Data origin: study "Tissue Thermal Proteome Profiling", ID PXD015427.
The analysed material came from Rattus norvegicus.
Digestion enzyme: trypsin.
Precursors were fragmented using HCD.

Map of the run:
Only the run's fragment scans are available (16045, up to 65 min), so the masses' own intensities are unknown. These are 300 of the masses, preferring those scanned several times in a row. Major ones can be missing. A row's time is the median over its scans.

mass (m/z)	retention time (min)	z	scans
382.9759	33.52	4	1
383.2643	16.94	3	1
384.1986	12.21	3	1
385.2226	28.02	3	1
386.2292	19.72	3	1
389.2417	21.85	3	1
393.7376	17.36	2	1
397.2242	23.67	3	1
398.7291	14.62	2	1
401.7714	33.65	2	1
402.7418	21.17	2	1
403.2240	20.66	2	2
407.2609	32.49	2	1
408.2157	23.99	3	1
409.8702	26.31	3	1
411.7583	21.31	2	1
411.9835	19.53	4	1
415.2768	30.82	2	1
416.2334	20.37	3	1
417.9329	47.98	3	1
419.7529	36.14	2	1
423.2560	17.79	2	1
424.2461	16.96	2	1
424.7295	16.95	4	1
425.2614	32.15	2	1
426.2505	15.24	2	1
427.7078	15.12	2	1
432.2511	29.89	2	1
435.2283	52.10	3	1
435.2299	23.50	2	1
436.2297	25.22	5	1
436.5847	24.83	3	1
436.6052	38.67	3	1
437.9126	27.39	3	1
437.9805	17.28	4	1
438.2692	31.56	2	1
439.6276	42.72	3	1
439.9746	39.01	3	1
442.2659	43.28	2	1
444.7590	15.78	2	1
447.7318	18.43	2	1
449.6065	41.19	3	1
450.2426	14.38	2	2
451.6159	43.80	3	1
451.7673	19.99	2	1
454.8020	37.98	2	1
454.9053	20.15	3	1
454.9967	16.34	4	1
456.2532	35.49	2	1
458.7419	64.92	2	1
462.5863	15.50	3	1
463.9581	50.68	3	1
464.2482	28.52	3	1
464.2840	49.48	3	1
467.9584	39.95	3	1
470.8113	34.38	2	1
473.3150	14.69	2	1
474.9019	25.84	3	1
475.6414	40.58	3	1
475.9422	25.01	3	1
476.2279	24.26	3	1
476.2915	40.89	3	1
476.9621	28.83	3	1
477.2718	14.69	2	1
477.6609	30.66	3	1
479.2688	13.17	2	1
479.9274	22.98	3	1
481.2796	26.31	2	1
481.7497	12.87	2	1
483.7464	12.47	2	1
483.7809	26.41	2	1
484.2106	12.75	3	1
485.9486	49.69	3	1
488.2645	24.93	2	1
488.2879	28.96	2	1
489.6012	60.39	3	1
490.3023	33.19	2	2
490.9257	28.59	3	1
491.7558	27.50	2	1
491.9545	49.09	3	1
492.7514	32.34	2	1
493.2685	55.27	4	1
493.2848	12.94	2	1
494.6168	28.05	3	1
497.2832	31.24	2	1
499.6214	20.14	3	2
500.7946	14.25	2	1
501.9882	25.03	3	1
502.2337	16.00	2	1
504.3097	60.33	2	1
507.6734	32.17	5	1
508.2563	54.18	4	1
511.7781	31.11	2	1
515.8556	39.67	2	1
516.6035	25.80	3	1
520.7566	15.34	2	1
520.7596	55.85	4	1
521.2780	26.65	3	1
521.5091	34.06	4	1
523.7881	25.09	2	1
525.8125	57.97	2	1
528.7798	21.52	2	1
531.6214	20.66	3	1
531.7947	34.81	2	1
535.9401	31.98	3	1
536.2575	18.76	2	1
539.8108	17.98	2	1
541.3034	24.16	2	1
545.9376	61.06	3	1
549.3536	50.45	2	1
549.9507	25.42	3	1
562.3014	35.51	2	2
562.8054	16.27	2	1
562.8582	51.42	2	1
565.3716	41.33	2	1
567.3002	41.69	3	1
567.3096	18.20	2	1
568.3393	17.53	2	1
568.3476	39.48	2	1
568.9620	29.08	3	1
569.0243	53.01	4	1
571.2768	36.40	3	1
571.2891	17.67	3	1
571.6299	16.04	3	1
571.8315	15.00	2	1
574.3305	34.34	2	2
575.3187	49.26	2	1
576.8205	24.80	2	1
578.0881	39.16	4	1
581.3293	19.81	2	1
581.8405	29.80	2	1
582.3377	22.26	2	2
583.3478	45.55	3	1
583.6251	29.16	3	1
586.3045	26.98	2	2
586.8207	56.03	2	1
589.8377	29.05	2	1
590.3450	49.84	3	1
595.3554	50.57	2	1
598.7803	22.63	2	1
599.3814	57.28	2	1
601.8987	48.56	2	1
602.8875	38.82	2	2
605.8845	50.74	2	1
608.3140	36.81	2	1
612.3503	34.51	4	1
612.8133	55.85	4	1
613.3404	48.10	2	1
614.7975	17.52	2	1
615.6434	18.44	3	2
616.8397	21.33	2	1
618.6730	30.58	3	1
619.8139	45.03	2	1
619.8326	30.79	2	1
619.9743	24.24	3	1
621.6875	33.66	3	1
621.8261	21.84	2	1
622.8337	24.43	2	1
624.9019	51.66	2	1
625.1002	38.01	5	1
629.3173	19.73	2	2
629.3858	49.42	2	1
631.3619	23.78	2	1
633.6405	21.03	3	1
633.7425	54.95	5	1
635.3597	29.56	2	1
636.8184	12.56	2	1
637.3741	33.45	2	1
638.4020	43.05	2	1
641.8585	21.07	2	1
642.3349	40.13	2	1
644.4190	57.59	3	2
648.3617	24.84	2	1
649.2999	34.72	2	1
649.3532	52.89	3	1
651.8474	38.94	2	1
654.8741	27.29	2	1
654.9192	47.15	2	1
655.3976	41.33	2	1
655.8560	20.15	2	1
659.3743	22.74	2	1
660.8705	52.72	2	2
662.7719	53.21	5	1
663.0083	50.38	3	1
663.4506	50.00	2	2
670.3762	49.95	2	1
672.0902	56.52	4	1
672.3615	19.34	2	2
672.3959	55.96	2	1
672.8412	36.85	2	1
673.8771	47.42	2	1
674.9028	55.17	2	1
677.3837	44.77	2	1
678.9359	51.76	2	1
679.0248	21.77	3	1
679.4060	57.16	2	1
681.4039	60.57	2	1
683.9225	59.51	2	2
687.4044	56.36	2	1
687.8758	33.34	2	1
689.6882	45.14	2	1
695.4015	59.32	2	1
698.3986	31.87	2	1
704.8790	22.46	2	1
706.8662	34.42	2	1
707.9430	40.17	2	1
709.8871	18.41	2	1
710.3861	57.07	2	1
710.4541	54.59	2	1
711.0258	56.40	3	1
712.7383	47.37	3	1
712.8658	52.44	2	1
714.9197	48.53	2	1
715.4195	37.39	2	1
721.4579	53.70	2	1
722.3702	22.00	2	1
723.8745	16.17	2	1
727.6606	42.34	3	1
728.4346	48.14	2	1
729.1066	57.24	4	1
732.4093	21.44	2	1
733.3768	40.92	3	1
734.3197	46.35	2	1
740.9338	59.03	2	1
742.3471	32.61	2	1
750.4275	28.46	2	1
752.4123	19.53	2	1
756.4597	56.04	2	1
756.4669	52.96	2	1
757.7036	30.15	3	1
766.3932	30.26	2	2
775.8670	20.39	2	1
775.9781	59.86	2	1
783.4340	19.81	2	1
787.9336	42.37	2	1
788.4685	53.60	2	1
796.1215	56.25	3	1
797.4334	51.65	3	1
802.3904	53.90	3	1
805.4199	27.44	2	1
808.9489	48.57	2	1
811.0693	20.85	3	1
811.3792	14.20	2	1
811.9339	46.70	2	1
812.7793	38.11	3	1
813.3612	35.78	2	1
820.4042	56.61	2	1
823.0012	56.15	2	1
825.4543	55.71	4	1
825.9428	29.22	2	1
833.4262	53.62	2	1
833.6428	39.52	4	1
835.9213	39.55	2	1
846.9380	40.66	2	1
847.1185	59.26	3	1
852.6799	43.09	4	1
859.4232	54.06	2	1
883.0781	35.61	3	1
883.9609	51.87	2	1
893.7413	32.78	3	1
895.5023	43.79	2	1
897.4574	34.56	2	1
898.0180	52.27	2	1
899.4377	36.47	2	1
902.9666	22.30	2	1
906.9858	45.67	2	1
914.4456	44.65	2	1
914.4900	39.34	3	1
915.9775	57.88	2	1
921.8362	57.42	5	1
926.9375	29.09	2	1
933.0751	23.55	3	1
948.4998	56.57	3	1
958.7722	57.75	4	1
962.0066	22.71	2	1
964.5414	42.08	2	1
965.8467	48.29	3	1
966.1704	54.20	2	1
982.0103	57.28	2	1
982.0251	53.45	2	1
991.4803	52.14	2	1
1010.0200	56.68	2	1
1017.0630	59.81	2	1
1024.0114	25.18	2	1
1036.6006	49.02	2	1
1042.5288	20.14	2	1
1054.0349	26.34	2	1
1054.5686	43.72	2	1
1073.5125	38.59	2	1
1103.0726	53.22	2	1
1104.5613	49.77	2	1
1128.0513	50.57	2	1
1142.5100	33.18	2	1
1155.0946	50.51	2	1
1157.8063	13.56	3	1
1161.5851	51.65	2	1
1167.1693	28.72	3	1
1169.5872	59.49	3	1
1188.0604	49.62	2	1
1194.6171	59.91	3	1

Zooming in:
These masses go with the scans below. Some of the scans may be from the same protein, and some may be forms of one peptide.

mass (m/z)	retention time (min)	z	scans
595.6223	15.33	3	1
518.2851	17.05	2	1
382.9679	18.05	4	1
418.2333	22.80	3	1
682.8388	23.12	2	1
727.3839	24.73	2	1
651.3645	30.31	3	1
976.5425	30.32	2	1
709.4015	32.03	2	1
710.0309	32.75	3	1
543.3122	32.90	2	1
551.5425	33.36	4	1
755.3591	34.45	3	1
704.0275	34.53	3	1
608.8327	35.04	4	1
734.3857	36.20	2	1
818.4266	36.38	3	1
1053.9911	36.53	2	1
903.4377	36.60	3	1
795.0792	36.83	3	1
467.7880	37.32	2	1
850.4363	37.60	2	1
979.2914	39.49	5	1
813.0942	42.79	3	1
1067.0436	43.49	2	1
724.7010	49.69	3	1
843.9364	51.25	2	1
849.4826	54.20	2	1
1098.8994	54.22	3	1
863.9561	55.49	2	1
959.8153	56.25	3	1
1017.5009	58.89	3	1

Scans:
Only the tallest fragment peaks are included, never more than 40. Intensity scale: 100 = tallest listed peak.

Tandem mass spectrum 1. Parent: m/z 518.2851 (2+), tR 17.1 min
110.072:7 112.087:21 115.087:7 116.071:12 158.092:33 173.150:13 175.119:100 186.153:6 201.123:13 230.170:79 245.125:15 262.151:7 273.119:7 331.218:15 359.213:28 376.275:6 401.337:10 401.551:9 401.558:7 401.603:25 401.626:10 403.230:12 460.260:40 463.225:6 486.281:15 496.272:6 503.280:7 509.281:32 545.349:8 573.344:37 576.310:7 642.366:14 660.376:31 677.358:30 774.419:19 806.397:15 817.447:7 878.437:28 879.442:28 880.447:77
Rank 1: [TMT6plex]-ETISNSR 99%
Interpreted peaks: 112.087 = imm(R-NH3) | 158.092 = y_1-NH3 | 175.119 = y_1 | 201.123 = IS internal | 230.170 = tag ion | 245.125 = y_2-NH3 | 262.151 = y_2 | 331.218 = a_1 | 359.213 = b_1 | 460.260 = b_2 | 463.225 = y_4 | 509.281 = prec-H2O²⁺ | 545.349 = a_3 | 573.344 = b_3 | 576.310 = y_5 | 642.366 = b_4-H2O | 660.376 = b_4 | 677.358 = y_6 | 774.419 = b_5

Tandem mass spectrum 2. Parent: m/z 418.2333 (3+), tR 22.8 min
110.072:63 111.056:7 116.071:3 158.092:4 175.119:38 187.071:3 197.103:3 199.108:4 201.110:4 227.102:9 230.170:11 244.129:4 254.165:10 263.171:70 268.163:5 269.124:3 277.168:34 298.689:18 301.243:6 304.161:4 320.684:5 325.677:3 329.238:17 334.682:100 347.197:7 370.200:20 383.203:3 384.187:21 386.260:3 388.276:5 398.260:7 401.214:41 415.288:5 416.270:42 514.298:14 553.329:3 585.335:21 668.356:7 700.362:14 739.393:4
Rank 1: [TMT6plex]-VSHDALPER 99%
Interpreted peaks: 110.072 = imm(H) | 158.092 = y_1-NH3 | 175.119 = y_1 | 187.071 = DA internal | 199.108 = PE-CO internal | 201.110 = y_3²⁺ | 227.102 = PE internal | 230.170 = tag ion | 268.163 = b_3-H2O²⁺ | 277.168 = b_3²⁺ | 301.243 = a_1 | 304.161 = y_2 | 325.677 = b_4-H2O²⁺ | 329.238 = b_1 | 334.682 = b_4²⁺ | 370.200 = b_5²⁺ | 383.203 = y_3-H2O | 384.187 = y_3-NH3 | 388.276 = a_2 | 398.260 = b_2-H2O | 401.214 = y_3 | 416.270 = b_2 | 514.298 = y_4 | 553.329 = b_3 | 585.335 = y_5 | 668.356 = b_4 | 700.362 = y_6 | 739.393 = b_5

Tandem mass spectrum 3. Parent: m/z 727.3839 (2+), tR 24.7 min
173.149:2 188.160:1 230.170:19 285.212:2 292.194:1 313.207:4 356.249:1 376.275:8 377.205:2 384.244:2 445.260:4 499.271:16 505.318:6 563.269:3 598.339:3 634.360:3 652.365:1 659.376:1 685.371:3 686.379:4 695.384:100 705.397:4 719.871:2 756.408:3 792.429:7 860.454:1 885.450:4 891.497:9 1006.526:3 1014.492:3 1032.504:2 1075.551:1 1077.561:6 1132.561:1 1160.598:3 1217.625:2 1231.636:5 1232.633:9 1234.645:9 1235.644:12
Rank 1: [TMT6plex]-M[Oxidation]ADVSAEEK[TMT6plex] 99%
Interpreted peaks: 230.170 = tag ion | 376.275 = y_1 | 377.205 = b_1 | 384.244 = b_2-CH4SO | 499.271 = b_3-CH4SO | 505.318 = y_2 | 563.269 = b_3 | 598.339 = b_4-CH4SO | 634.360 = y_3 | 685.371 = b_5-CH4SO | 695.384 = prec-CH4SO²⁺ | 705.397 = y_4 | 756.408 = b_6-CH4SO | 792.429 = y_5 | 885.450 = b_7-CH4SO | 891.497 = y_6 | 1006.526 = y_7 | 1014.492 = b_8-CH4SO | 1077.561 = y_8

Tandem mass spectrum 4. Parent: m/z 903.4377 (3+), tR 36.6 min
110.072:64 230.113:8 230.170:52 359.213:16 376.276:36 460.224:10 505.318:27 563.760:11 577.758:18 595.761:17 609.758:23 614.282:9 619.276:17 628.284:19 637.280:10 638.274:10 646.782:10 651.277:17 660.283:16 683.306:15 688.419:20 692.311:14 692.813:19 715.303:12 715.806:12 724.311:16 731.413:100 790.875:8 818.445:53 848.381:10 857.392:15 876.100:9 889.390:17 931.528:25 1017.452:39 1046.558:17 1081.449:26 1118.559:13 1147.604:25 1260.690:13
Rank 1: [TMT6plex]-EM[Oxidation]C[Carbamidomethyl]VSGGDHTQLTDLSPEEK[TMT6plex] as its M+1 isotope 99%
Interpreted peaks: 110.072 = imm(H) | 230.113 = TQ internal | 230.170 = tag ion | 359.213 = b_1 | 376.276 = y_1 | 505.318 = y_2 | 609.758 = b_9²⁺ | 651.277 = b_10-H2O²⁺ | 660.283 = b_10²⁺ | 715.303 = b_11-H2O²⁺ | 715.806 = b_11-H2O²⁺+i | 724.311 = b_11²⁺ | 731.413 = y_4 | 818.445 = y_5 | 931.528 = y_6 | 1017.452 = b_8-CH4SO | 1046.558 = y_7 | 1081.449 = b_8 | 1147.604 = y_8 | 1260.690 = y_9

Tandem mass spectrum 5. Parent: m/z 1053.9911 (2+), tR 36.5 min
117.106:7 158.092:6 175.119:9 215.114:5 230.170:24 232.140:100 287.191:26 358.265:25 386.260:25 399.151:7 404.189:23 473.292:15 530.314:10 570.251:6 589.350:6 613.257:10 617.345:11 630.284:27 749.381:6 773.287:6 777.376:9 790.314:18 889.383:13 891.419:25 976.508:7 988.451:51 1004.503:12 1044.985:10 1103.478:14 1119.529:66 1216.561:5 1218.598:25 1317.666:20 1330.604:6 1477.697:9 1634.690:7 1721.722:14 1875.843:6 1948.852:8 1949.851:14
Rank 1: [TMT6plex]-GVSGSC[Carbamidomethyl]NIDVVC[Carbamidomethyl]PEGDGR 99%
Interpreted peaks: 158.092 = y_1-NH3 | 175.119 = y_1 | 215.114 = y_2-NH3 | 230.170 = tag ion | 232.140 = y_2 | 287.191 = b_1 | 358.265 = a_2 | 386.260 = b_2 | 399.151 = PEGD internal | 404.189 = y_4 | 473.292 = b_3 | 530.314 = b_4 | 589.350 = a_5 | 613.257 = y_6-NH3 | 617.345 = b_5 | 630.284 = y_6 | 749.381 = a_6 | 773.287 = y_7-NH3 | 777.376 = b_6 | 790.314 = y_7 | 889.383 = y_8 | 891.419 = b_7 | 976.508 = a_8 | 988.451 = y_9 | 1004.503 = b_8 | 1044.985 = prec-H2O²⁺ | 1103.478 = y_10 | 1119.529 = b_9 | 1216.561 = y_11 | 1218.598 = b_10 | 1317.666 = b_11 | 1330.604 = y_12 | 1477.697 = b_12 | 1634.690 = y_15 | 1721.722 = y_16 | 1875.843 = b_16

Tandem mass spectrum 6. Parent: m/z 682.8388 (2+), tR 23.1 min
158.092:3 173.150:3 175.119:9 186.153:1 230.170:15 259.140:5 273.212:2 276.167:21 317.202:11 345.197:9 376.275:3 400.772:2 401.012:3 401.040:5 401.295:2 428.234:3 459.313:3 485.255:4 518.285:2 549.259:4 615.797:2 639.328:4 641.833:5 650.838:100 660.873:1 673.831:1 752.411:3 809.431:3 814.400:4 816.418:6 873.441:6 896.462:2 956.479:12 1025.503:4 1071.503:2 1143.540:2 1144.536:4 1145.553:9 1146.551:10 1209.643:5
Rank 1: [TMT6plex]-DM[Oxidation]GPGLGSETR 99%
Interpreted peaks: 158.092 = y_1-NH3 | 175.119 = y_1 | 230.170 = tag ion | 259.140 = y_2-NH3 | 276.167 = y_2 | 317.202 = a_1 | 345.197 = b_1 | 428.234 = b_2-CH4SO | 485.255 = b_3-CH4SO | 549.259 = b_3 | 639.328 = b_5-CH4SO | 650.838 = prec-CH4SO²⁺ | 673.831 = prec-H2O²⁺ | 816.418 = b_6 | 873.441 = b_7 | 956.479 = y_10-CH4SO | 1071.503 = b_9-H2O

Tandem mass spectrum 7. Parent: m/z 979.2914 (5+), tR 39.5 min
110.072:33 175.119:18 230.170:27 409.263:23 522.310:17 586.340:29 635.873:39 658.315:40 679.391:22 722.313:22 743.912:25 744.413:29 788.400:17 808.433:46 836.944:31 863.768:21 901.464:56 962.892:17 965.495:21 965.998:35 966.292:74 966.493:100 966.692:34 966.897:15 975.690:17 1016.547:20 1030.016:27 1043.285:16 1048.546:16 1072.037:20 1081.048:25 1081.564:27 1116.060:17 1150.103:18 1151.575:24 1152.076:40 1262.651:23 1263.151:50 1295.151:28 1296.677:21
Rank 1: [TMT6plex]-ETK[TMT6plex]PEQVSEEGEQETAAPEHEGTYGK[TMT6plex]PVLTLDM[Oxidation]PSSER as its M+3 isotope 80%; [TMT6plex]-ETK[TMT6plex]PEQVSEEGEQETAAPEHEGTYGK[TMT6plex]PVLTLDMP[Oxidation]SSER as its M+3 isotope 5%
The site of the modification is ambiguous.
Interpreted peaks, assuming the first: 110.072 = imm(H) | 175.119 = y_1 | 230.170 = tag ion | 409.263 = b_3²⁺ | 522.310 = b_5²⁺ | 586.340 = b_6²⁺ | 635.873 = b_7²⁺ | 658.315 = y_6-CH4SO | 679.391 = b_8²⁺ | 722.313 = y_6 | 743.912 = b_9²⁺ | 744.413 = b_9²⁺+i | 808.433 = b_10²⁺ | 836.944 = b_11²⁺ | 901.464 = b_12²⁺ | 965.495 = b_13²⁺ | 965.998 = b_13²⁺+i | 966.493 = b_13²⁺+2i | 1016.547 = y_17-CH4SO²⁺ | 1030.016 = b_14²⁺ | 1048.546 = y_17²⁺ | 1116.060 = b_16²⁺ | 1151.575 = b_17²⁺ | 1152.076 = b_17²⁺+i | 1296.677 = y_12-CH4SO

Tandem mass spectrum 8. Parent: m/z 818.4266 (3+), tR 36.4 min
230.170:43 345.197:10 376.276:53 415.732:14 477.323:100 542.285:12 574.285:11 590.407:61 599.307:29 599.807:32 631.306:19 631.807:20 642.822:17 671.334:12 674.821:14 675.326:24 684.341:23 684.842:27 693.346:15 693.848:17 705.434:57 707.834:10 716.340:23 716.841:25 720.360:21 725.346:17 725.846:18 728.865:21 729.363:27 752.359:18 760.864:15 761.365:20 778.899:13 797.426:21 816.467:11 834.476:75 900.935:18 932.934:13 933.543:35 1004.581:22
Rank 1: [TMT6plex]-DRVEEM[Oxidation]AANSTAVEDITK[TMT6plex] 99%
Interpreted peaks: 230.170 = tag ion | 345.197 = b_1 | 376.276 = y_1 | 477.323 = y_2 | 574.285 = b_8²⁺ | 590.407 = y_3 | 631.306 = b_9²⁺ | 631.807 = b_9²⁺+i | 674.821 = b_10²⁺ | 705.434 = y_4 | 716.340 = b_11-H2O²⁺ | 716.841 = b_11-H2O²⁺+i | 725.346 = b_11²⁺ | 725.846 = b_11²⁺+i | 760.864 = b_12²⁺ | 761.365 = b_12²⁺+i | 816.467 = y_5-H2O | 834.476 = y_5 | 933.543 = y_6 | 1004.581 = y_7

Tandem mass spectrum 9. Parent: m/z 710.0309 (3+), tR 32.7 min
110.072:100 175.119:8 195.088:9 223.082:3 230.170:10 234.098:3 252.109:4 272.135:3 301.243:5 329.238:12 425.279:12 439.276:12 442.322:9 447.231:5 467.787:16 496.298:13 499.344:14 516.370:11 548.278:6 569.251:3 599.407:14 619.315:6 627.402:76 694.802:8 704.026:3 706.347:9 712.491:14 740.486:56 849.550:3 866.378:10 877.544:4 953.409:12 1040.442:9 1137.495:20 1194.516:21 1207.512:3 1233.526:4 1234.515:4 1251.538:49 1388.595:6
Rank 1: [TMT6plex]-VLGQLHGGPSSC[Carbamidomethyl]SATGTNR 99%
Interpreted peaks: 110.072 = imm(H) | 175.119 = y_1 | 195.088 = HG internal | 230.170 = tag ion | 252.109 = HGG internal | 272.135 = y_2-NH3 | 301.243 = a_1 | 329.238 = b_1 | 439.276 = b_6²⁺ | 442.322 = b_2 | 447.231 = y_4 | 467.787 = b_7²⁺ | 496.298 = b_8²⁺ | 499.344 = b_3 | 548.278 = y_5 | 569.251 = y_11²⁺ | 599.407 = a_4 | 619.315 = y_6 | 627.402 = b_4 | 694.802 = y_14²⁺ | 704.026 = prec-H2O³⁺ | 706.347 = y_7 | 712.491 = a_5 | 740.486 = b_5 | 849.550 = a_6 | 866.378 = y_8 | 877.544 = b_6 | 953.409 = y_9 | 1040.442 = y_10 | 1137.495 = y_11 | 1194.516 = y_12 | 1233.526 = y_13-H2O | 1234.515 = y_13-NH3 | 1251.538 = y_13 | 1388.595 = y_14

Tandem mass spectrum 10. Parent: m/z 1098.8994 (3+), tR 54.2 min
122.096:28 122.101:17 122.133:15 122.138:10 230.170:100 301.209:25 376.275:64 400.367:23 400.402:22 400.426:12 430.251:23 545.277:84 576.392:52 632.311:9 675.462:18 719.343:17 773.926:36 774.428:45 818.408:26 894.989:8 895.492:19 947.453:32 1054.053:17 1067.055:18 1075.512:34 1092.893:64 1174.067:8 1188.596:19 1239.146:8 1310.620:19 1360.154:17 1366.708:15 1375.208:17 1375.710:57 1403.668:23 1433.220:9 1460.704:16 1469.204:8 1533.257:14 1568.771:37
Rank 1: [TMT6plex]-AEDSSVEQLSTEIEPSREESWVSIK[TMT6plex] as its M+1 isotope 55%
Interpreted peaks: 230.170 = tag ion | 301.209 = b_1 | 376.275 = y_1 | 430.251 = b_2 | 545.277 = b_3 | 576.392 = y_3 | 632.311 = b_4 | 675.462 = y_4 | 719.343 = b_5 | 773.926 = y_11²⁺ | 774.428 = y_11²⁺+i | 818.408 = b_6 | 894.989 = y_13²⁺ | 895.492 = y_13²⁺+i | 947.453 = b_7 | 1075.512 = b_8 | 1092.893 = prec-NH3³⁺ | 1188.596 = b_9 | 1366.708 = y_22-NH3²⁺ | 1375.208 = y_22²⁺ | 1375.710 = y_22²⁺+i

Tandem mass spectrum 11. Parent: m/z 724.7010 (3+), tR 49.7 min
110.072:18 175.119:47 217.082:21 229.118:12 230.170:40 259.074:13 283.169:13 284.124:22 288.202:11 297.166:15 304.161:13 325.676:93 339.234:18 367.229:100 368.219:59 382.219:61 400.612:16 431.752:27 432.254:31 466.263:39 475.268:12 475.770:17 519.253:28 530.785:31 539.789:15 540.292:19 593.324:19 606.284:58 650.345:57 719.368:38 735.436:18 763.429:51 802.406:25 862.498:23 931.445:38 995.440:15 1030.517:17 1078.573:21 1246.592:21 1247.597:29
Rank 1: [TMT6plex]-HPEGIVSEVEM[Oxidation]LSSQER 99%
Interpreted peaks: 110.072 = imm(H) | 175.119 = y_1 | 217.082 = SE internal | 229.118 = EV internal | 230.170 = tag ion | 284.124 = PEG internal | 297.166 = b_3²⁺ | 304.161 = y_2 | 325.676 = b_4²⁺ | 339.234 = a_1 | 367.229 = b_1 | 382.219 = b_5²⁺ | 431.752 = b_6²⁺ | 466.263 = b_7-H2O²⁺ | 475.268 = b_7²⁺ | 519.253 = y_4 | 530.785 = b_8-H2O²⁺ | 539.789 = b_8²⁺ | 540.292 = b_8²⁺+i | 593.324 = b_3 | 606.284 = y_5 | 650.345 = b_4 | 719.368 = y_6 | 735.436 = a_5 | 763.429 = b_5 | 802.406 = y_7-CH4SO | 862.498 = b_6 | 931.445 = y_8-CH4SO | 995.440 = y_8 | 1030.517 = y_9-CH4SO | 1078.573 = b_8 | 1246.592 = y_11-CH4SO | 1247.597 = y_11-CH4SO+i

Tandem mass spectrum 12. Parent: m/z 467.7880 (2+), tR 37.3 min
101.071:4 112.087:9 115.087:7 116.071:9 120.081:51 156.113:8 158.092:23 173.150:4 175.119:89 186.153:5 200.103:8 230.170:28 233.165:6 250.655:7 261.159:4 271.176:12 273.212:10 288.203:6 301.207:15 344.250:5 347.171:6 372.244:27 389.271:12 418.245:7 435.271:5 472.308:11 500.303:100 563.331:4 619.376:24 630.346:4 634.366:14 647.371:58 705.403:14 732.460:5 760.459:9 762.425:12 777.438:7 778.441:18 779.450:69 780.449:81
Rank 1: [TMT6plex]-AAGAFLR 55%; [TMT6plex]-AAGALFR 20%
The order of two neighbouring residues is in doubt.
Interpreted peaks, assuming the first: 112.087 = imm(R-NH3) | 120.081 = imm(F) | 158.092 = y_1-NH3 | 175.119 = y_1 | 200.103 = AGA internal | 230.170 = tag ion | 233.165 = FL-CO internal | 261.159 = FL internal | 271.176 = y_2-NH3 | 273.212 = a_1 | 288.203 = y_2 | 301.207 = b_1 | 344.250 = a_2 | 347.171 = AGAF internal | 372.244 = b_2 | 418.245 = y_3-NH3 | 435.271 = y_3 | 472.308 = a_4 | 500.303 = b_4 | 563.331 = y_5 | 619.376 = a_5 | 634.366 = y_6 | 647.371 = b_5 | 732.460 = a_6 | 760.459 = b_6

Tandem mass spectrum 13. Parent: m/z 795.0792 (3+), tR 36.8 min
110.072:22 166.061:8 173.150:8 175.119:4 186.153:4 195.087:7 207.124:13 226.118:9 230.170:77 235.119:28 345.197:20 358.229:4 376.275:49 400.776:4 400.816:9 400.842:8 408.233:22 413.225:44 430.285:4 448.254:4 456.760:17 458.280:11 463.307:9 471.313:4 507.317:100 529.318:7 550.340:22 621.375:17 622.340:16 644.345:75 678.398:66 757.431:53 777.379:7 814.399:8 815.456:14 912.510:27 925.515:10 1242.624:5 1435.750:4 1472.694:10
Rank 1: [TMT6plex]-DLADLPAGGSDTEPHGASSK[TMT6plex] 99%
Interpreted peaks: 110.072 = imm(H) | 195.087 = HG internal | 207.124 = PH-CO internal | 226.118 = PAG internal | 230.170 = tag ion | 235.119 = PH internal | 345.197 = b_1 | 376.275 = y_1 | 408.233 = y_6²⁺ | 430.285 = a_2 | 456.760 = y_7²⁺ | 458.280 = b_2 | 463.307 = y_2 | 529.318 = b_3 | 550.340 = y_3 | 621.375 = y_4 | 644.345 = b_4 | 678.398 = y_5 | 757.431 = b_5 | 815.456 = y_6 | 912.510 = y_7 | 925.515 = b_7

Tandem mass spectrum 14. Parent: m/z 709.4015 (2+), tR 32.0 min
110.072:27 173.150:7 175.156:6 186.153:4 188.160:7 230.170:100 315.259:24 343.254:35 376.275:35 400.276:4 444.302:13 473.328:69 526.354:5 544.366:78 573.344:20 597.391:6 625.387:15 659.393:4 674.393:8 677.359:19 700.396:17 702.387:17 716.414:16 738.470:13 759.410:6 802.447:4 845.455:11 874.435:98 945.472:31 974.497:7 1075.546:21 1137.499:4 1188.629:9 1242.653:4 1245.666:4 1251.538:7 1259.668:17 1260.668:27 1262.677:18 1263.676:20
Rank 1: [TMT6plex]-LTEEGDAPK[TMT6plex] 99%
Interpreted peaks: 230.170 = tag ion | 315.259 = a_1 | 343.254 = b_1 | 376.275 = y_1 | 444.302 = b_2 | 473.328 = y_2 | 526.354 = y_3-H2O | 544.366 = y_3 | 573.344 = b_3 | 659.393 = y_4 | 674.393 = a_4 | 700.396 = prec-H2O²⁺ | 702.387 = b_4 | 716.414 = y_5 | 759.410 = b_5 | 845.455 = y_6 | 874.435 = b_6 | 945.472 = b_7 | 974.497 = y_7 | 1075.546 = y_8

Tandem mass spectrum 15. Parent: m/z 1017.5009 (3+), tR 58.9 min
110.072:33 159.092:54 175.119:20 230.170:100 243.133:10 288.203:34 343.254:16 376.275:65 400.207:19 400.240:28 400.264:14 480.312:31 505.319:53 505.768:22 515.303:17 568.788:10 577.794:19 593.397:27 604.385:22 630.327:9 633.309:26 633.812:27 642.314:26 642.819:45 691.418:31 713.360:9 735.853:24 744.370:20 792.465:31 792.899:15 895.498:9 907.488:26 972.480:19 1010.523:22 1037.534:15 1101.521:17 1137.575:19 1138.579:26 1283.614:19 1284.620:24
Rank 1: [TMT6plex]-LHIC[Carbamidomethyl]AADGSEWLEEATEDTSVEK[TMT6plex] as its M+2 isotope 99%
Interpreted peaks: 110.072 = imm(H) | 159.092 = imm(W) | 230.170 = tag ion | 243.133 = LE internal | 343.254 = b_1 | 376.275 = y_1 | 480.312 = b_2 | 505.319 = y_2 | 505.768 = b_7²⁺ | 568.788 = b_9-H2O²⁺ | 577.794 = b_9²⁺ | 593.397 = b_3 | 604.385 = y_3 | 633.309 = b_10-H2O²⁺ | 633.812 = b_10-H2O²⁺+i | 642.314 = b_10²⁺ | 642.819 = b_10²⁺+i | 691.418 = y_4 | 792.465 = y_5 | 895.498 = b_6 | 907.488 = y_6 | 1010.523 = b_7 | 1137.575 = y_8 | 1138.579 = y_8+i | 1283.614 = b_10 | 1284.620 = b_10+i

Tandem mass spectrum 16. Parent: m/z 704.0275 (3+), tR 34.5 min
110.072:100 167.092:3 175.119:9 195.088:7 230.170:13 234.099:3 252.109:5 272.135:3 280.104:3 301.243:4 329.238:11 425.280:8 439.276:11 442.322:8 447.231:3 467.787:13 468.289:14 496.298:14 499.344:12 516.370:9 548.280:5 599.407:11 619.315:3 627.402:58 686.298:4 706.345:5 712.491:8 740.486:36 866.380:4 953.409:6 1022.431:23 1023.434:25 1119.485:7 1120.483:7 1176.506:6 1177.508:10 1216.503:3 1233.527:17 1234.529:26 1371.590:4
Against scan 9, this peptide measures about 18.01 Da lighter. Shared peaks include scan 9's b_8²⁺, y_1, y_4, y_5, y_6, y_7, y_8 and y_9. Shifted by that mass: that scan's y_10 to 1022.431, y_11 to 1119.485, y_12 to 1176.506, y_13 to 1233.527.
Rank 1: [TMT6plex]-VLGQLHGGPS[Dehydrated]SC[Carbamidomethyl]SATGTNR 85%
Interpreted peaks: 110.072 = imm(H) | 167.092 = HG-CO internal | 175.119 = y_1 | 195.088 = HG internal | 230.170 = tag ion | 252.109 = HGG internal | 272.135 = y_2-NH3 | 301.243 = a_1 | 329.238 = b_1 | 439.276 = b_6²⁺ | 442.322 = b_2 | 447.231 = y_4 | 467.787 = b_7²⁺ | 468.289 = b_7²⁺+i | 496.298 = b_8²⁺ | 499.344 = b_3 | 548.280 = y_5 | 599.407 = a_4 | 619.315 = y_6 | 627.402 = b_4 | 706.345 = y_7 | 712.491 = a_5 | 740.486 = b_5 | 866.380 = y_8 | 953.409 = y_9 | 1022.431 = y_10 | 1023.434 = y_10+i | 1119.485 = y_11 | 1120.483 = y_11+i | 1176.506 = y_12 | 1216.503 = y_13-NH3 | 1233.527 = y_13

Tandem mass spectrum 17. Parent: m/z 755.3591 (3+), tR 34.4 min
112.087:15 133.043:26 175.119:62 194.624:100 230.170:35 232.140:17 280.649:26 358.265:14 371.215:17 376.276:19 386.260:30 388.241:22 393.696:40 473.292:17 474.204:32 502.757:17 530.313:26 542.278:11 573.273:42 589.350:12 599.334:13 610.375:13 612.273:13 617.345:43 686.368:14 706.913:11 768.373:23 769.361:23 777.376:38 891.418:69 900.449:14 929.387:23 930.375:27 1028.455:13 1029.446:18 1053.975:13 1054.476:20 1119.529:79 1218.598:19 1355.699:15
Rank 1: unknown

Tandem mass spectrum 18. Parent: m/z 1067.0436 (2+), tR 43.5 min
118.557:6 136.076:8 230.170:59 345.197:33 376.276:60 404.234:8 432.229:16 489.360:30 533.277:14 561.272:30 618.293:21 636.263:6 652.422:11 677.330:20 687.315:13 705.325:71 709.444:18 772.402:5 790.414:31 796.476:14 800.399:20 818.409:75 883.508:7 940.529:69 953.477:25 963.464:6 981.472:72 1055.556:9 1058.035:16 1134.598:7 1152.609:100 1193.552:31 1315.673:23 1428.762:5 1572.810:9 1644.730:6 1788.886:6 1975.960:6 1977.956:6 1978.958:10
Rank 1: [TMT6plex]-DSEGSLYPDGSSGYLK[TMT6plex] 99%
Interpreted peaks: 136.076 = imm(Y) | 230.170 = tag ion | 345.197 = b_1 | 376.276 = y_1 | 404.234 = a_2 | 432.229 = b_2 | 489.360 = y_2 | 533.277 = a_3 | 561.272 = b_3 | 618.293 = b_4 | 652.422 = y_3 | 677.330 = a_5 | 687.315 = b_5-H2O | 705.325 = b_5 | 709.444 = y_4 | 790.414 = a_6 | 796.476 = y_5 | 800.399 = b_6-H2O | 818.409 = b_6 | 883.508 = y_6 | 940.529 = y_7 | 953.477 = a_7 | 963.464 = b_7-H2O | 981.472 = b_7 | 1055.556 = y_8 | 1058.035 = prec-H2O²⁺ | 1134.598 = y_9-H2O | 1152.609 = y_9 | 1193.552 = b_9 | 1315.673 = y_10 | 1428.762 = y_11 | 1572.810 = y_13 | 1644.730 = b_14 | 1788.886 = y_15

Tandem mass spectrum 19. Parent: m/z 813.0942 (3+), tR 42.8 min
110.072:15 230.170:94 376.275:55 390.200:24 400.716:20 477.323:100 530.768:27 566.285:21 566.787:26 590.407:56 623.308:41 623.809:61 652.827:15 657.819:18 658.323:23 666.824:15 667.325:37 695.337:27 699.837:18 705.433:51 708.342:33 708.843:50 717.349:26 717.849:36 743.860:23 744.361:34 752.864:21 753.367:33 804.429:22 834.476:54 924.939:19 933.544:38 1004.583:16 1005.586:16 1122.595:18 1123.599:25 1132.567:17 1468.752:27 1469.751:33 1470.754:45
Compared with scan 8, this peptide measures about 16.00 Da lighter. The peaks in common include scan 8's y_1, y_2, y_3, y_4, y_5, y_6 and y_7. Moved by the same mass, divided by the ion's charge: that scan's b_8²⁺ to 566.285, b_9²⁺ to 623.308, b_10²⁺ to 666.824, b_11²⁺ to 717.349, b_12²⁺ to 752.864.
Rank 1: [TMT6plex]-DRVEEMAANSTAVEDITK[TMT6plex] 99%
Interpreted peaks: 230.170 = tag ion | 376.275 = y_1 | 477.323 = y_2 | 530.768 = b_7²⁺ | 566.285 = b_8²⁺ | 566.787 = b_8²⁺+i | 590.407 = y_3 | 623.308 = b_9²⁺ | 623.809 = b_9²⁺+i | 657.819 = b_10-H2O²⁺ | 658.323 = b_10-H2O²⁺+i | 666.824 = b_10²⁺ | 705.433 = y_4 | 708.342 = b_11-H2O²⁺ | 708.843 = b_11-H2O²⁺+i | 717.349 = b_11²⁺ | 717.849 = b_11²⁺+i | 743.860 = b_12-H2O²⁺ | 744.361 = b_12-H2O²⁺+i | 752.864 = b_12²⁺ | 753.367 = b_12²⁺+i | 834.476 = y_5 | 933.544 = y_6 | 1004.583 = y_7 | 1005.586 = y_7+i

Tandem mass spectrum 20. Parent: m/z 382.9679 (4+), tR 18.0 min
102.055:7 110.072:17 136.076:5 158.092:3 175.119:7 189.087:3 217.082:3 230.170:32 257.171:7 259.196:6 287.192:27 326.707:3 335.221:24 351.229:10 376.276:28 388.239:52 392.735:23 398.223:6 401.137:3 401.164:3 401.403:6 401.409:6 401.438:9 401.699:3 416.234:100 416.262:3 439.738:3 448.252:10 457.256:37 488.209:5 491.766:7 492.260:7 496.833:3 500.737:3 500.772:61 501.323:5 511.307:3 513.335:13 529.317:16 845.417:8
Rank 1: [TMT6plex]-GELSEDRHK[TMT6plex] 99%
Interpreted peaks: 102.055 = imm(E) | 110.072 = imm(H) | 189.087 = SE-CO internal | 217.082 = SE internal | 230.170 = tag ion | 257.171 = y_2²⁺ | 259.196 = a_1 | 287.192 = b_1 | 326.707 = y_3-NH3²⁺ | 335.221 = y_3²⁺ | 376.276 = y_1 | 388.239 = a_2 | 392.735 = y_4²⁺ | 398.223 = b_2-H2O | 416.234 = b_2 | 448.252 = y_5-H2O²⁺ | 457.256 = y_5²⁺ | 488.209 = SEDR internal | 491.766 = y_6-H2O²⁺ | 492.260 = y_6-NH3²⁺ | 500.772 = y_6²⁺ | 501.323 = a_3 | 511.307 = b_3-H2O | 513.335 = y_2 | 529.317 = b_3

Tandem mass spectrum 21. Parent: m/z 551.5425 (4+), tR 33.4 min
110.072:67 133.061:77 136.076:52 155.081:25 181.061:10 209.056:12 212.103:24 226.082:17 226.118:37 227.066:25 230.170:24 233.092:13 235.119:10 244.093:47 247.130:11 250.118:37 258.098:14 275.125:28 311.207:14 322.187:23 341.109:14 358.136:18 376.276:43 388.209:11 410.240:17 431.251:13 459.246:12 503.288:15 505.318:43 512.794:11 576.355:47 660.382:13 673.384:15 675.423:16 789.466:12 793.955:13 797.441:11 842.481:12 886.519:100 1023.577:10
Rank 1: DQNYPGAIAIHHPNVAEK[TMT6plex] 99%
Interpreted peaks: 110.072 = imm(H) | 136.076 = imm(Y) | 155.081 = PG internal | 212.103 = PN internal | 226.082 = b_2-H2O | 226.118 = PGA internal | 227.066 = b_2-NH3 | 230.170 = tag ion | 235.119 = HP internal | 244.093 = b_2 | 247.130 = HH-CO internal | 275.125 = HH internal | 322.187 = AIH internal | 341.109 = b_3-NH3 | 358.136 = b_3 | 376.276 = y_1 | 388.209 = IHH internal | 410.240 = PGAIA internal | 459.246 = AIHH internal | 503.288 = y_7-H2O²⁺ | 505.318 = y_2 | 576.355 = y_3 | 675.423 = y_4 | 789.466 = y_5 | 886.519 = y_6 | 1023.577 = y_7

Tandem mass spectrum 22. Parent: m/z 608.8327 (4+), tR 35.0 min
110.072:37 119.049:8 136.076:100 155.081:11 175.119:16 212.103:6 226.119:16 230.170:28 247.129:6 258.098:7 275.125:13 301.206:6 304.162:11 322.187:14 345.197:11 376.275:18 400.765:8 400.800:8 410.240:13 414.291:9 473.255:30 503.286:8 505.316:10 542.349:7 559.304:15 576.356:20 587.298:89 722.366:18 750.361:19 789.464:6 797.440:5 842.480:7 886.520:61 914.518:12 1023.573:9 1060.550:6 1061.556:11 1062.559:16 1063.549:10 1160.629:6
Relative to scan 21, this peptide measures about 229.16 Da heavier. Recurring here: scan 21's y_1, y_2, y_3, y_5, y_6 and y_7. Shifted by that mass: that scan's b_2 to 473.255, b_3 to 587.298.
Rank 1: [TMT6plex]-DQNYPGAIAIHHPNVAEK[TMT6plex] 99%
Interpreted peaks: 110.072 = imm(H) | 136.076 = imm(Y) | 155.081 = PG internal | 212.103 = PN internal | 226.119 = PGA internal | 230.170 = tag ion | 247.129 = HH-CO internal | 275.125 = HH internal | 322.187 = AIH internal | 345.197 = b_1 | 376.275 = y_1 | 410.240 = PGAIA internal | 473.255 = b_2 | 503.286 = y_7-H2O²⁺ | 505.316 = y_2 | 559.304 = a_3 | 576.356 = y_3 | 587.298 = b_3 | 722.366 = a_4 | 750.361 = b_4 | 789.464 = y_5 | 886.520 = y_6 | 1023.573 = y_7 | 1160.629 = y_8

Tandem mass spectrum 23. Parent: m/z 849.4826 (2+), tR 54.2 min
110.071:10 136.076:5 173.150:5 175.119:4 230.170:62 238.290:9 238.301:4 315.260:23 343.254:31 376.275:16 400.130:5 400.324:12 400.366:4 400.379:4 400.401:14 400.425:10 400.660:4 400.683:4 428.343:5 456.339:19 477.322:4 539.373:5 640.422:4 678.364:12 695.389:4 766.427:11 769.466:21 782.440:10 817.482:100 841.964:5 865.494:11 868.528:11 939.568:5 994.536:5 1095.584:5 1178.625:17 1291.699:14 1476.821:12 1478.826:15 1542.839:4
Rank 1: [TMT6plex]-LLM[Oxidation]TEVAW[Dioxidation]TK[TMT6plex] 90%
Interpreted peaks: 230.170 = tag ion | 315.260 = a_1 | 343.254 = b_1 | 376.275 = y_1 | 428.343 = a_2 | 456.339 = b_2 | 477.322 = y_2 | 539.373 = b_3-CH4SO | 640.422 = b_4-CH4SO | 678.364 = y_9²⁺ | 695.389 = y_3 | 766.427 = y_4 | 769.466 = b_5-CH4SO | 817.482 = prec-CH4SO²⁺ | 865.494 = y_5 | 868.528 = b_6-CH4SO | 939.568 = b_7-CH4SO | 994.536 = y_6 | 1095.584 = y_7 | 1178.625 = y_8-CH4SO | 1291.699 = y_9-CH4SO

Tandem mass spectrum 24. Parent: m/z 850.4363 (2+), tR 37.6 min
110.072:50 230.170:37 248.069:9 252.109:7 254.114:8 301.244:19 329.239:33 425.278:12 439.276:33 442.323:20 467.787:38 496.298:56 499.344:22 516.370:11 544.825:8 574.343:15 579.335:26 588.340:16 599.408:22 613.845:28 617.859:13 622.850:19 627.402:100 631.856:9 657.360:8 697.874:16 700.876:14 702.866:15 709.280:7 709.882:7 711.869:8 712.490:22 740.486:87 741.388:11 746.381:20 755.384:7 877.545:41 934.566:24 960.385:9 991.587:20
Compared with scan 9, the neutral mass is about 428.21 Da lighter. Recurring here: that scan's b_1, b_2, b_3, b_4, b_5, b_6, b_7²⁺ and b_8²⁺. Moved by the same mass: that scan's y_11 to 709.280 (y_7 here), y_14 to 960.385 (y_10 here).
Rank 1: [TMT6plex]-VLGQLHGGPSSC[Carbamidomethyl]SAT 99%
Interpreted peaks: 110.072 = imm(H) | 230.170 = tag ion | 248.069 = SC[Carbamidomethyl] internal | 252.109 = HGG internal | 301.244 = a_1 | 329.239 = b_1 | 442.323 = b_2 | 467.787 = b_7²⁺ | 496.298 = b_8²⁺ | 499.344 = b_3 | 544.825 = b_9²⁺ | 579.335 = b_10-H2O²⁺ | 588.340 = b_10²⁺ | 599.408 = a_4 | 622.850 = b_11-H2O²⁺ | 627.402 = b_4 | 631.856 = b_11²⁺ | 702.866 = b_12-H2O²⁺ | 709.280 = y_7 | 711.869 = b_12²⁺ | 712.490 = a_5 | 740.486 = b_5 | 746.381 = b_13-H2O²⁺ | 755.384 = b_13²⁺ | 877.545 = b_6 | 934.566 = b_7 | 960.385 = y_10 | 991.587 = b_8

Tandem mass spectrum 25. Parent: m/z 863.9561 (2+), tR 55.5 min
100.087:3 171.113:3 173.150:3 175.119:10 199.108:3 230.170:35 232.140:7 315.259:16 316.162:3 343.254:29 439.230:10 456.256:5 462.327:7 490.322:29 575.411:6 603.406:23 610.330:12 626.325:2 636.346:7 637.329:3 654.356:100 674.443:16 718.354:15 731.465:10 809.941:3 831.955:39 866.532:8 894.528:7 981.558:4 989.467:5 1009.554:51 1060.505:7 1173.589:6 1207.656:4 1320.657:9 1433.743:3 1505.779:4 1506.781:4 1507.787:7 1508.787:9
Rank 1: [TMT6plex]-LFLAGYDPTPTM[Oxidation]R 99%
Interpreted peaks: 171.113 = PT-CO internal | 175.119 = y_1 | 199.108 = PT internal | 230.170 = tag ion | 315.259 = a_1 | 343.254 = b_1 | 456.256 = y_4-CH4SO | 462.327 = a_2 | 490.322 = b_2 | 575.411 = a_3 | 603.406 = b_3 | 654.356 = y_6-CH4SO | 674.443 = b_4 | 718.354 = y_6 | 731.465 = b_5 | 831.955 = prec-CH4SO²⁺ | 866.532 = a_6 | 894.528 = b_6 | 981.558 = a_7 | 989.467 = y_9-CH4SO | 1009.554 = b_7 | 1060.505 = y_10-CH4SO | 1173.589 = y_11-CH4SO | 1207.656 = b_9 | 1320.657 = y_12-CH4SO

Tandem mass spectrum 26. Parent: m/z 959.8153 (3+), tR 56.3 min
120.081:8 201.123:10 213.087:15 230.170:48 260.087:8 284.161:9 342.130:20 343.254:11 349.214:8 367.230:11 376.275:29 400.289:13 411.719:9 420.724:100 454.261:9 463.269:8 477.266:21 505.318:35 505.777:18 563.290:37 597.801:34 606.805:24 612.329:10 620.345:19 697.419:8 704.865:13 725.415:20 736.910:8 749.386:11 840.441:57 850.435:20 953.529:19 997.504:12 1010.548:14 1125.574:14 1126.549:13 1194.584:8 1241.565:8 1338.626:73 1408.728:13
Rank 1: [TMT6plex]-HSTGIDIGDSLTIPDEFTEDEK[TMT6plex] 99%
Interpreted peaks: 120.081 = imm(F) | 201.123 = SL internal | 213.087 = PD internal | 230.170 = tag ion | 260.087 = GDS internal | 342.130 = PDE internal | 367.230 = b_1 | 376.275 = y_1 | 411.719 = b_6-H2O²⁺ | 420.724 = b_6²⁺ | 454.261 = b_2 | 477.266 = b_7²⁺ | 505.318 = y_2 | 505.777 = b_8²⁺ | 563.290 = b_9²⁺ | 597.801 = b_10-H2O²⁺ | 606.805 = b_10²⁺ | 612.329 = b_4 | 620.345 = y_3 | 697.419 = a_5 | 704.865 = b_12-H2O²⁺ | 725.415 = b_5 | 749.386 = y_4 | 840.441 = b_6 | 850.435 = y_5 | 953.529 = b_7 | 997.504 = y_6 | 1010.548 = b_8 | 1125.574 = b_9 | 1126.549 = y_7 | 1194.584 = b_10-H2O | 1241.565 = y_8 | 1338.626 = y_9 | 1408.728 = b_12-H2O

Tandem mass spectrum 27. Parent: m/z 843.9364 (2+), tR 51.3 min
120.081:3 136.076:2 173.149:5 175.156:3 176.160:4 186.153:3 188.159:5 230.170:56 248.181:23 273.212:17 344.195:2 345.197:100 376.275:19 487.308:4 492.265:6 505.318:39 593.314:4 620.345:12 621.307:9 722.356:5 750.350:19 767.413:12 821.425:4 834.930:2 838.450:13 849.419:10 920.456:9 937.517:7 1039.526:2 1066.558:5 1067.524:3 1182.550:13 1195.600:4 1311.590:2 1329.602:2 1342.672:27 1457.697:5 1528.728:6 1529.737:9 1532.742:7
Rank 1: [TMT6plex]-N[Deamidated]FEEVAFDEK[TMT6plex] 99%
Interpreted peaks: 120.081 = imm(F) | 230.170 = tag ion | 345.197 = b_1 | 376.275 = y_1 | 487.308 = y_2-H2O | 492.265 = b_2 | 505.318 = y_2 | 593.314 = a_3 | 620.345 = y_3 | 621.307 = b_3 | 722.356 = a_4 | 750.350 = b_4 | 767.413 = y_4 | 821.425 = y_5-NH3 | 834.930 = prec-H2O²⁺ | 838.450 = y_5 | 849.419 = b_5 | 920.456 = b_6 | 937.517 = y_6 | 1039.526 = a_7 | 1066.558 = y_7 | 1067.524 = b_7 | 1182.550 = b_8 | 1195.600 = y_8 | 1311.590 = b_9 | 1342.672 = y_9

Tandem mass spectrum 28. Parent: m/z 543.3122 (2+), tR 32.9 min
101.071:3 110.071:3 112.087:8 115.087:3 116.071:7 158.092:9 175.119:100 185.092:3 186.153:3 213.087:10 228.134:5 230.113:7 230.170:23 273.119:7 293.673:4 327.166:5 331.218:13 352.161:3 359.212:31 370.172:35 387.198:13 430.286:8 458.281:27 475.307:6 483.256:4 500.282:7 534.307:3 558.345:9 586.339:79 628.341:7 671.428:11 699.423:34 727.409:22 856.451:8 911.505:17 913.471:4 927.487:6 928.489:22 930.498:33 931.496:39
Rank 1: [TMT6plex]-EVQLPDR 99%
Interpreted peaks: 101.071 = imm(Q) | 112.087 = imm(R-NH3) | 158.092 = y_1-NH3 | 175.119 = y_1 | 185.092 = PD-CO internal | 213.087 = PD internal | 228.134 = VQ internal | 230.170 = tag ion | 273.119 = y_2-NH3 | 331.218 = a_1 | 359.212 = b_1 | 370.172 = y_3-NH3 | 387.198 = y_3 | 430.286 = a_2 | 458.281 = b_2 | 483.256 = y_4-NH3 | 500.282 = y_4 | 534.307 = prec-H2O²⁺ | 558.345 = a_3 | 586.339 = b_3 | 628.341 = y_5 | 671.428 = a_4 | 699.423 = b_4 | 727.409 = y_6 | 911.505 = b_6

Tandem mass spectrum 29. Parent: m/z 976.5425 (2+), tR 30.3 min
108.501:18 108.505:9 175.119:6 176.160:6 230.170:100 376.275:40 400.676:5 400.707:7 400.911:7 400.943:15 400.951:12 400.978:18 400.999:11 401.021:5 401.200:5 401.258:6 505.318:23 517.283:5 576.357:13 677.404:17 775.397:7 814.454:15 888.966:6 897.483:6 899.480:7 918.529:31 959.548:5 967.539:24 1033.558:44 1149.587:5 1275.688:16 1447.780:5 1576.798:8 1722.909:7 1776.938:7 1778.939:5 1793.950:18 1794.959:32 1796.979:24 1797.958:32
Rank 1: [TMT6plex]-SK[TMT6plex]EDDLETAEK[TMT6plex] 99%
Interpreted peaks: 230.170 = tag ion | 376.275 = y_1 | 505.318 = y_2 | 517.283 = b_5²⁺ | 576.357 = y_3 | 677.404 = y_4 | 918.529 = b_4 | 967.539 = prec-H2O²⁺ | 1033.558 = b_5 | 1149.587 = y_8 | 1275.688 = b_7 | 1447.780 = b_9 | 1576.798 = b_10

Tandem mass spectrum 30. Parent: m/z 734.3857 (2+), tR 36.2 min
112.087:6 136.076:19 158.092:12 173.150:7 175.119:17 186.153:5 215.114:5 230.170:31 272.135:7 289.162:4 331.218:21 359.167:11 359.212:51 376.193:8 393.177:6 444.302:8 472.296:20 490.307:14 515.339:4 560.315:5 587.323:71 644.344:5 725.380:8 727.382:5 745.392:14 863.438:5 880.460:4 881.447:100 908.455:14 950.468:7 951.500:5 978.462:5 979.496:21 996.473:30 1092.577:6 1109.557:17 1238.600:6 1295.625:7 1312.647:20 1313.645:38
Rank 1: [TMT6plex]-ELN[Deamidated]GTYAISGGR 99%
Interpreted peaks: 112.087 = imm(R-NH3) | 136.076 = imm(Y) | 158.092 = y_1-NH3 | 175.119 = y_1 | 215.114 = y_2-NH3 | 230.170 = tag ion | 272.135 = y_3-NH3 | 289.162 = y_3 | 331.218 = a_1 | 359.167 = y_4-NH3 | 359.212 = b_1 | 376.193 = y_4 | 393.177 = GTYA internal | 444.302 = a_2 | 472.296 = b_2 | 560.315 = y_6 | 587.323 = b_3 | 644.344 = b_4 | 725.380 = prec-H2O²⁺ | 727.382 = b_5-H2O | 745.392 = b_5 | 863.438 = y_9-H2O | 880.460 = a_6 | 881.447 = y_9 | 908.455 = b_6 | 951.500 = a_7 | 978.462 = y_10-H2O | 979.496 = b_7 | 996.473 = y_10 | 1092.577 = b_8 | 1109.557 = y_11

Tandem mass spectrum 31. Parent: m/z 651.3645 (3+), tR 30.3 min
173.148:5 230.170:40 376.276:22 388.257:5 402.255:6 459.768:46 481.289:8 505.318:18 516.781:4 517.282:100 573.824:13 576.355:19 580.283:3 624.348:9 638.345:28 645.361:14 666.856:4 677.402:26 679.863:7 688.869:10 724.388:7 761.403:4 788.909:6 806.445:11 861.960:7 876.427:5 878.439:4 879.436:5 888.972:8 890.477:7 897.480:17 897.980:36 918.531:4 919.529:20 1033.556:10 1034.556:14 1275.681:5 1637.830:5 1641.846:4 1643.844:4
The same neutral mass as scan 29, at another charge and at about the same time. The peaks in common include scan 29's b_4, b_5, b_5²⁺, b_7, y_1, y_2, y_3 and y_4.
Rank 1: [TMT6plex]-SK[TMT6plex]EDDLETAEK[TMT6plex] 99%
Interpreted peaks: 230.170 = tag ion | 376.276 = y_1 | 402.255 = b_3²⁺ | 459.768 = b_4²⁺ | 505.318 = y_2 | 517.282 = b_5²⁺ | 573.824 = b_6²⁺ | 576.355 = y_3 | 638.345 = b_7²⁺ | 645.361 = prec-H2O³⁺ | 677.402 = y_4 | 679.863 = b_8-H2O²⁺ | 688.869 = b_8²⁺ | 724.388 = b_9²⁺ | 788.909 = b_10²⁺ | 806.445 = y_5 | 918.531 = b_4 | 919.529 = y_6 | 1033.556 = b_5 | 1034.556 = y_7 | 1275.681 = b_7

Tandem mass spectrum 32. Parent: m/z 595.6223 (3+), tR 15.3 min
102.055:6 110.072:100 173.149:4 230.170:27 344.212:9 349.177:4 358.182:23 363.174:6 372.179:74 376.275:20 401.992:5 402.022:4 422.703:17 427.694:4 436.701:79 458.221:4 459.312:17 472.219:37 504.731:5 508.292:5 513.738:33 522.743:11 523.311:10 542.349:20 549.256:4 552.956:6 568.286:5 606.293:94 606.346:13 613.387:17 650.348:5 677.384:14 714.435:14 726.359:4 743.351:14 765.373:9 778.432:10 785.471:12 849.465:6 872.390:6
Rank 1: [TMT6plex]-SSSDHEATAM[Oxidation]M[Oxidation]K[TMT6plex] 99%
Interpreted peaks: 102.055 = imm(E) | 110.072 = imm(H) | 230.170 = tag ion | 363.174 = b_5-H2O²⁺ | 372.179 = b_5²⁺ | 376.275 = y_1 | 427.694 = b_6-H2O²⁺ | 436.701 = b_6²⁺ | 459.312 = y_2-CH4SO | 472.219 = b_7²⁺ | 513.738 = b_8-H2O²⁺ | 522.743 = b_8²⁺ | 523.311 = y_2 | 549.256 = b_9-H2O²⁺ | 606.293 = b_4 | 606.346 = y_3-CH4SO | 677.384 = y_4-CH4SO | 743.351 = b_5 | 778.432 = y_5-CH4SO | 849.465 = y_6-CH4SO | 872.390 = b_6

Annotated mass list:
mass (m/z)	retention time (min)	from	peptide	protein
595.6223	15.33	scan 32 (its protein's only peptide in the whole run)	[TMT6plex]-SSSDHEATAM[Oxidation]M[Oxidation]K[TMT6plex]	Atad1 (rests on one peptide)
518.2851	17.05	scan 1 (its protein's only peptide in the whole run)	[TMT6plex]-ETISNSR	Tyw3 (rests on one peptide)
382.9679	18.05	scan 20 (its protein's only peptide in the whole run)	[TMT6plex]-GELSEDRHK[TMT6plex]	Upf2 (rests on one peptide)
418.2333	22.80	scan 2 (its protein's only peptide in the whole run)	[TMT6plex]-VSHDALPER	Man2a2 (rests on one peptide)
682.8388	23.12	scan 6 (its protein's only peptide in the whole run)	[TMT6plex]-DM[Oxidation]GPGLGSETR	Wdr24 (rests on one peptide)
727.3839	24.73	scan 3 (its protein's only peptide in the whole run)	[TMT6plex]-M[Oxidation]ADVSAEEK[TMT6plex]	Ubac1 (rests on one peptide)
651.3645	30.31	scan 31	[TMT6plex]-SK[TMT6plex]EDDLETAEK[TMT6plex]	Akap12
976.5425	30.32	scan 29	[TMT6plex]-SK[TMT6plex]EDDLETAEK[TMT6plex]	Akap12
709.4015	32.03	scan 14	[TMT6plex]-LTEEGDAPK[TMT6plex]	Akap12
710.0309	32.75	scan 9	[TMT6plex]-VLGQLHGGPSSC[Carbamidomethyl]SATGTNR	Protease 1 (P15636) of Achromobacter lyticus, a contaminant
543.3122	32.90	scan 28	[TMT6plex]-EVQLPDR	Ide
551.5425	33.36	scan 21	DQNYPGAIAIHHPNVAEK[TMT6plex]	Protease 1 (P15636) of Achromobacter lyticus, a contaminant
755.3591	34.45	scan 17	unassigned	-
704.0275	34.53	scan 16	[TMT6plex]-VLGQLHGGPS[Dehydrated]SC[Carbamidomethyl]SATGTNR	Protease 1 (P15636) of Achromobacter lyticus, a contaminant
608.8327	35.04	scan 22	[TMT6plex]-DQNYPGAIAIHHPNVAEK[TMT6plex]	Protease 1 (P15636) of Achromobacter lyticus, a contaminant
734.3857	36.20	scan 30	[TMT6plex]-ELN[Deamidated]GTYAISGGR	Syk
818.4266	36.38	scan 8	[TMT6plex]-DRVEEM[Oxidation]AANSTAVEDITK[TMT6plex]	Akap12
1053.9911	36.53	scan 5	[TMT6plex]-GVSGSC[Carbamidomethyl]NIDVVC[Carbamidomethyl]PEGDGR	Protease 1 (P15636) of Achromobacter lyticus, a contaminant
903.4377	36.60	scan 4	[TMT6plex]-EM[Oxidation]C[Carbamidomethyl]VSGGDHTQLTDLSPEEK[TMT6plex] as its M+1 isotope	Akap12
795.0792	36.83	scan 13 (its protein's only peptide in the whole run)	[TMT6plex]-DLADLPAGGSDTEPHGASSK[TMT6plex]	Slc38a10 (rests on one peptide)
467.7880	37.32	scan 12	[TMT6plex]-AAGAFLR (uncertain)	-
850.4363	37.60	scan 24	[TMT6plex]-VLGQLHGGPSSC[Carbamidomethyl]SAT	Protease 1 (P15636) of Achromobacter lyticus, a contaminant
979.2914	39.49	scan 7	[TMT6plex]-ETK[TMT6plex]PEQVSEEGEQETAAPEHEGTYGK[TMT6plex]PVLTLDM[Oxidation]PSSER as its M+3 isotope (site uncertain)	Akap12
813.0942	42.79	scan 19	[TMT6plex]-DRVEEMAANSTAVEDITK[TMT6plex]	Akap12
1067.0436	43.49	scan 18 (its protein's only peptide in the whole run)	[TMT6plex]-DSEGSLYPDGSSGYLK[TMT6plex]	Heph (rests on one peptide)
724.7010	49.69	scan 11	[TMT6plex]-HPEGIVSEVEM[Oxidation]LSSQER	Akap12
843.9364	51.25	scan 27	[TMT6plex]-N[Deamidated]FEEVAFDEK[TMT6plex]	P4hb
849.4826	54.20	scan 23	[TMT6plex]-LLM[Oxidation]TEVAW[Dioxidation]TK[TMT6plex]	Ide
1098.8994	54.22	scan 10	[TMT6plex]-AEDSSVEQLSTEIEPSREESWVSIK[TMT6plex] as its M+1 isotope (uncertain)	Akap12, if the peptide is right
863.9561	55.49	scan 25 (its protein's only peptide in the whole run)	[TMT6plex]-LFLAGYDPTPTM[Oxidation]R	Vps26a (rests on one peptide)
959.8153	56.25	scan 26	[TMT6plex]-HSTGIDIGDSLTIPDEFTEDEK[TMT6plex]	Slc25a24
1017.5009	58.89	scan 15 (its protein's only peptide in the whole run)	[TMT6plex]-LHIC[Carbamidomethyl]AADGSEWLEEATEDTSVEK[TMT6plex] as its M+2 isotope	Ubac1 (rests on one peptide)

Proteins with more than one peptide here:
- Scans 3 and 15: 2 peptides of Ubiquitin-associated domain-containing protein 1 (Ubac1, Q5XIR9). These scans cover residues 16-38 and 103-111 of its 409 residues.
- Scans 4, 7, 8, 11, 14, 19, 29 and 31: 6 peptides of A-kinase anchor protein 12 (Akap12, Q5QD51). These scans cover residues 101-118, 304-314, 454-473, 478-494, 1305-1342 and 1645-1653 of its 1687 residues. Scan 10 may belong here too.
- Scans 5, 9, 16, 21, 22 and 24: 4 peptides of Protease 1 (P15636, Achromobacter lyticus), a common contaminant. These scans cover residues 206-223, 343-360 and 410-428 of its 653 residues.
- Scans 23 and 28: 2 peptides of Insulin-degrading enzyme (Ide, P35559). These scans cover residues 688-697 and 768-774 of its 1019 residues.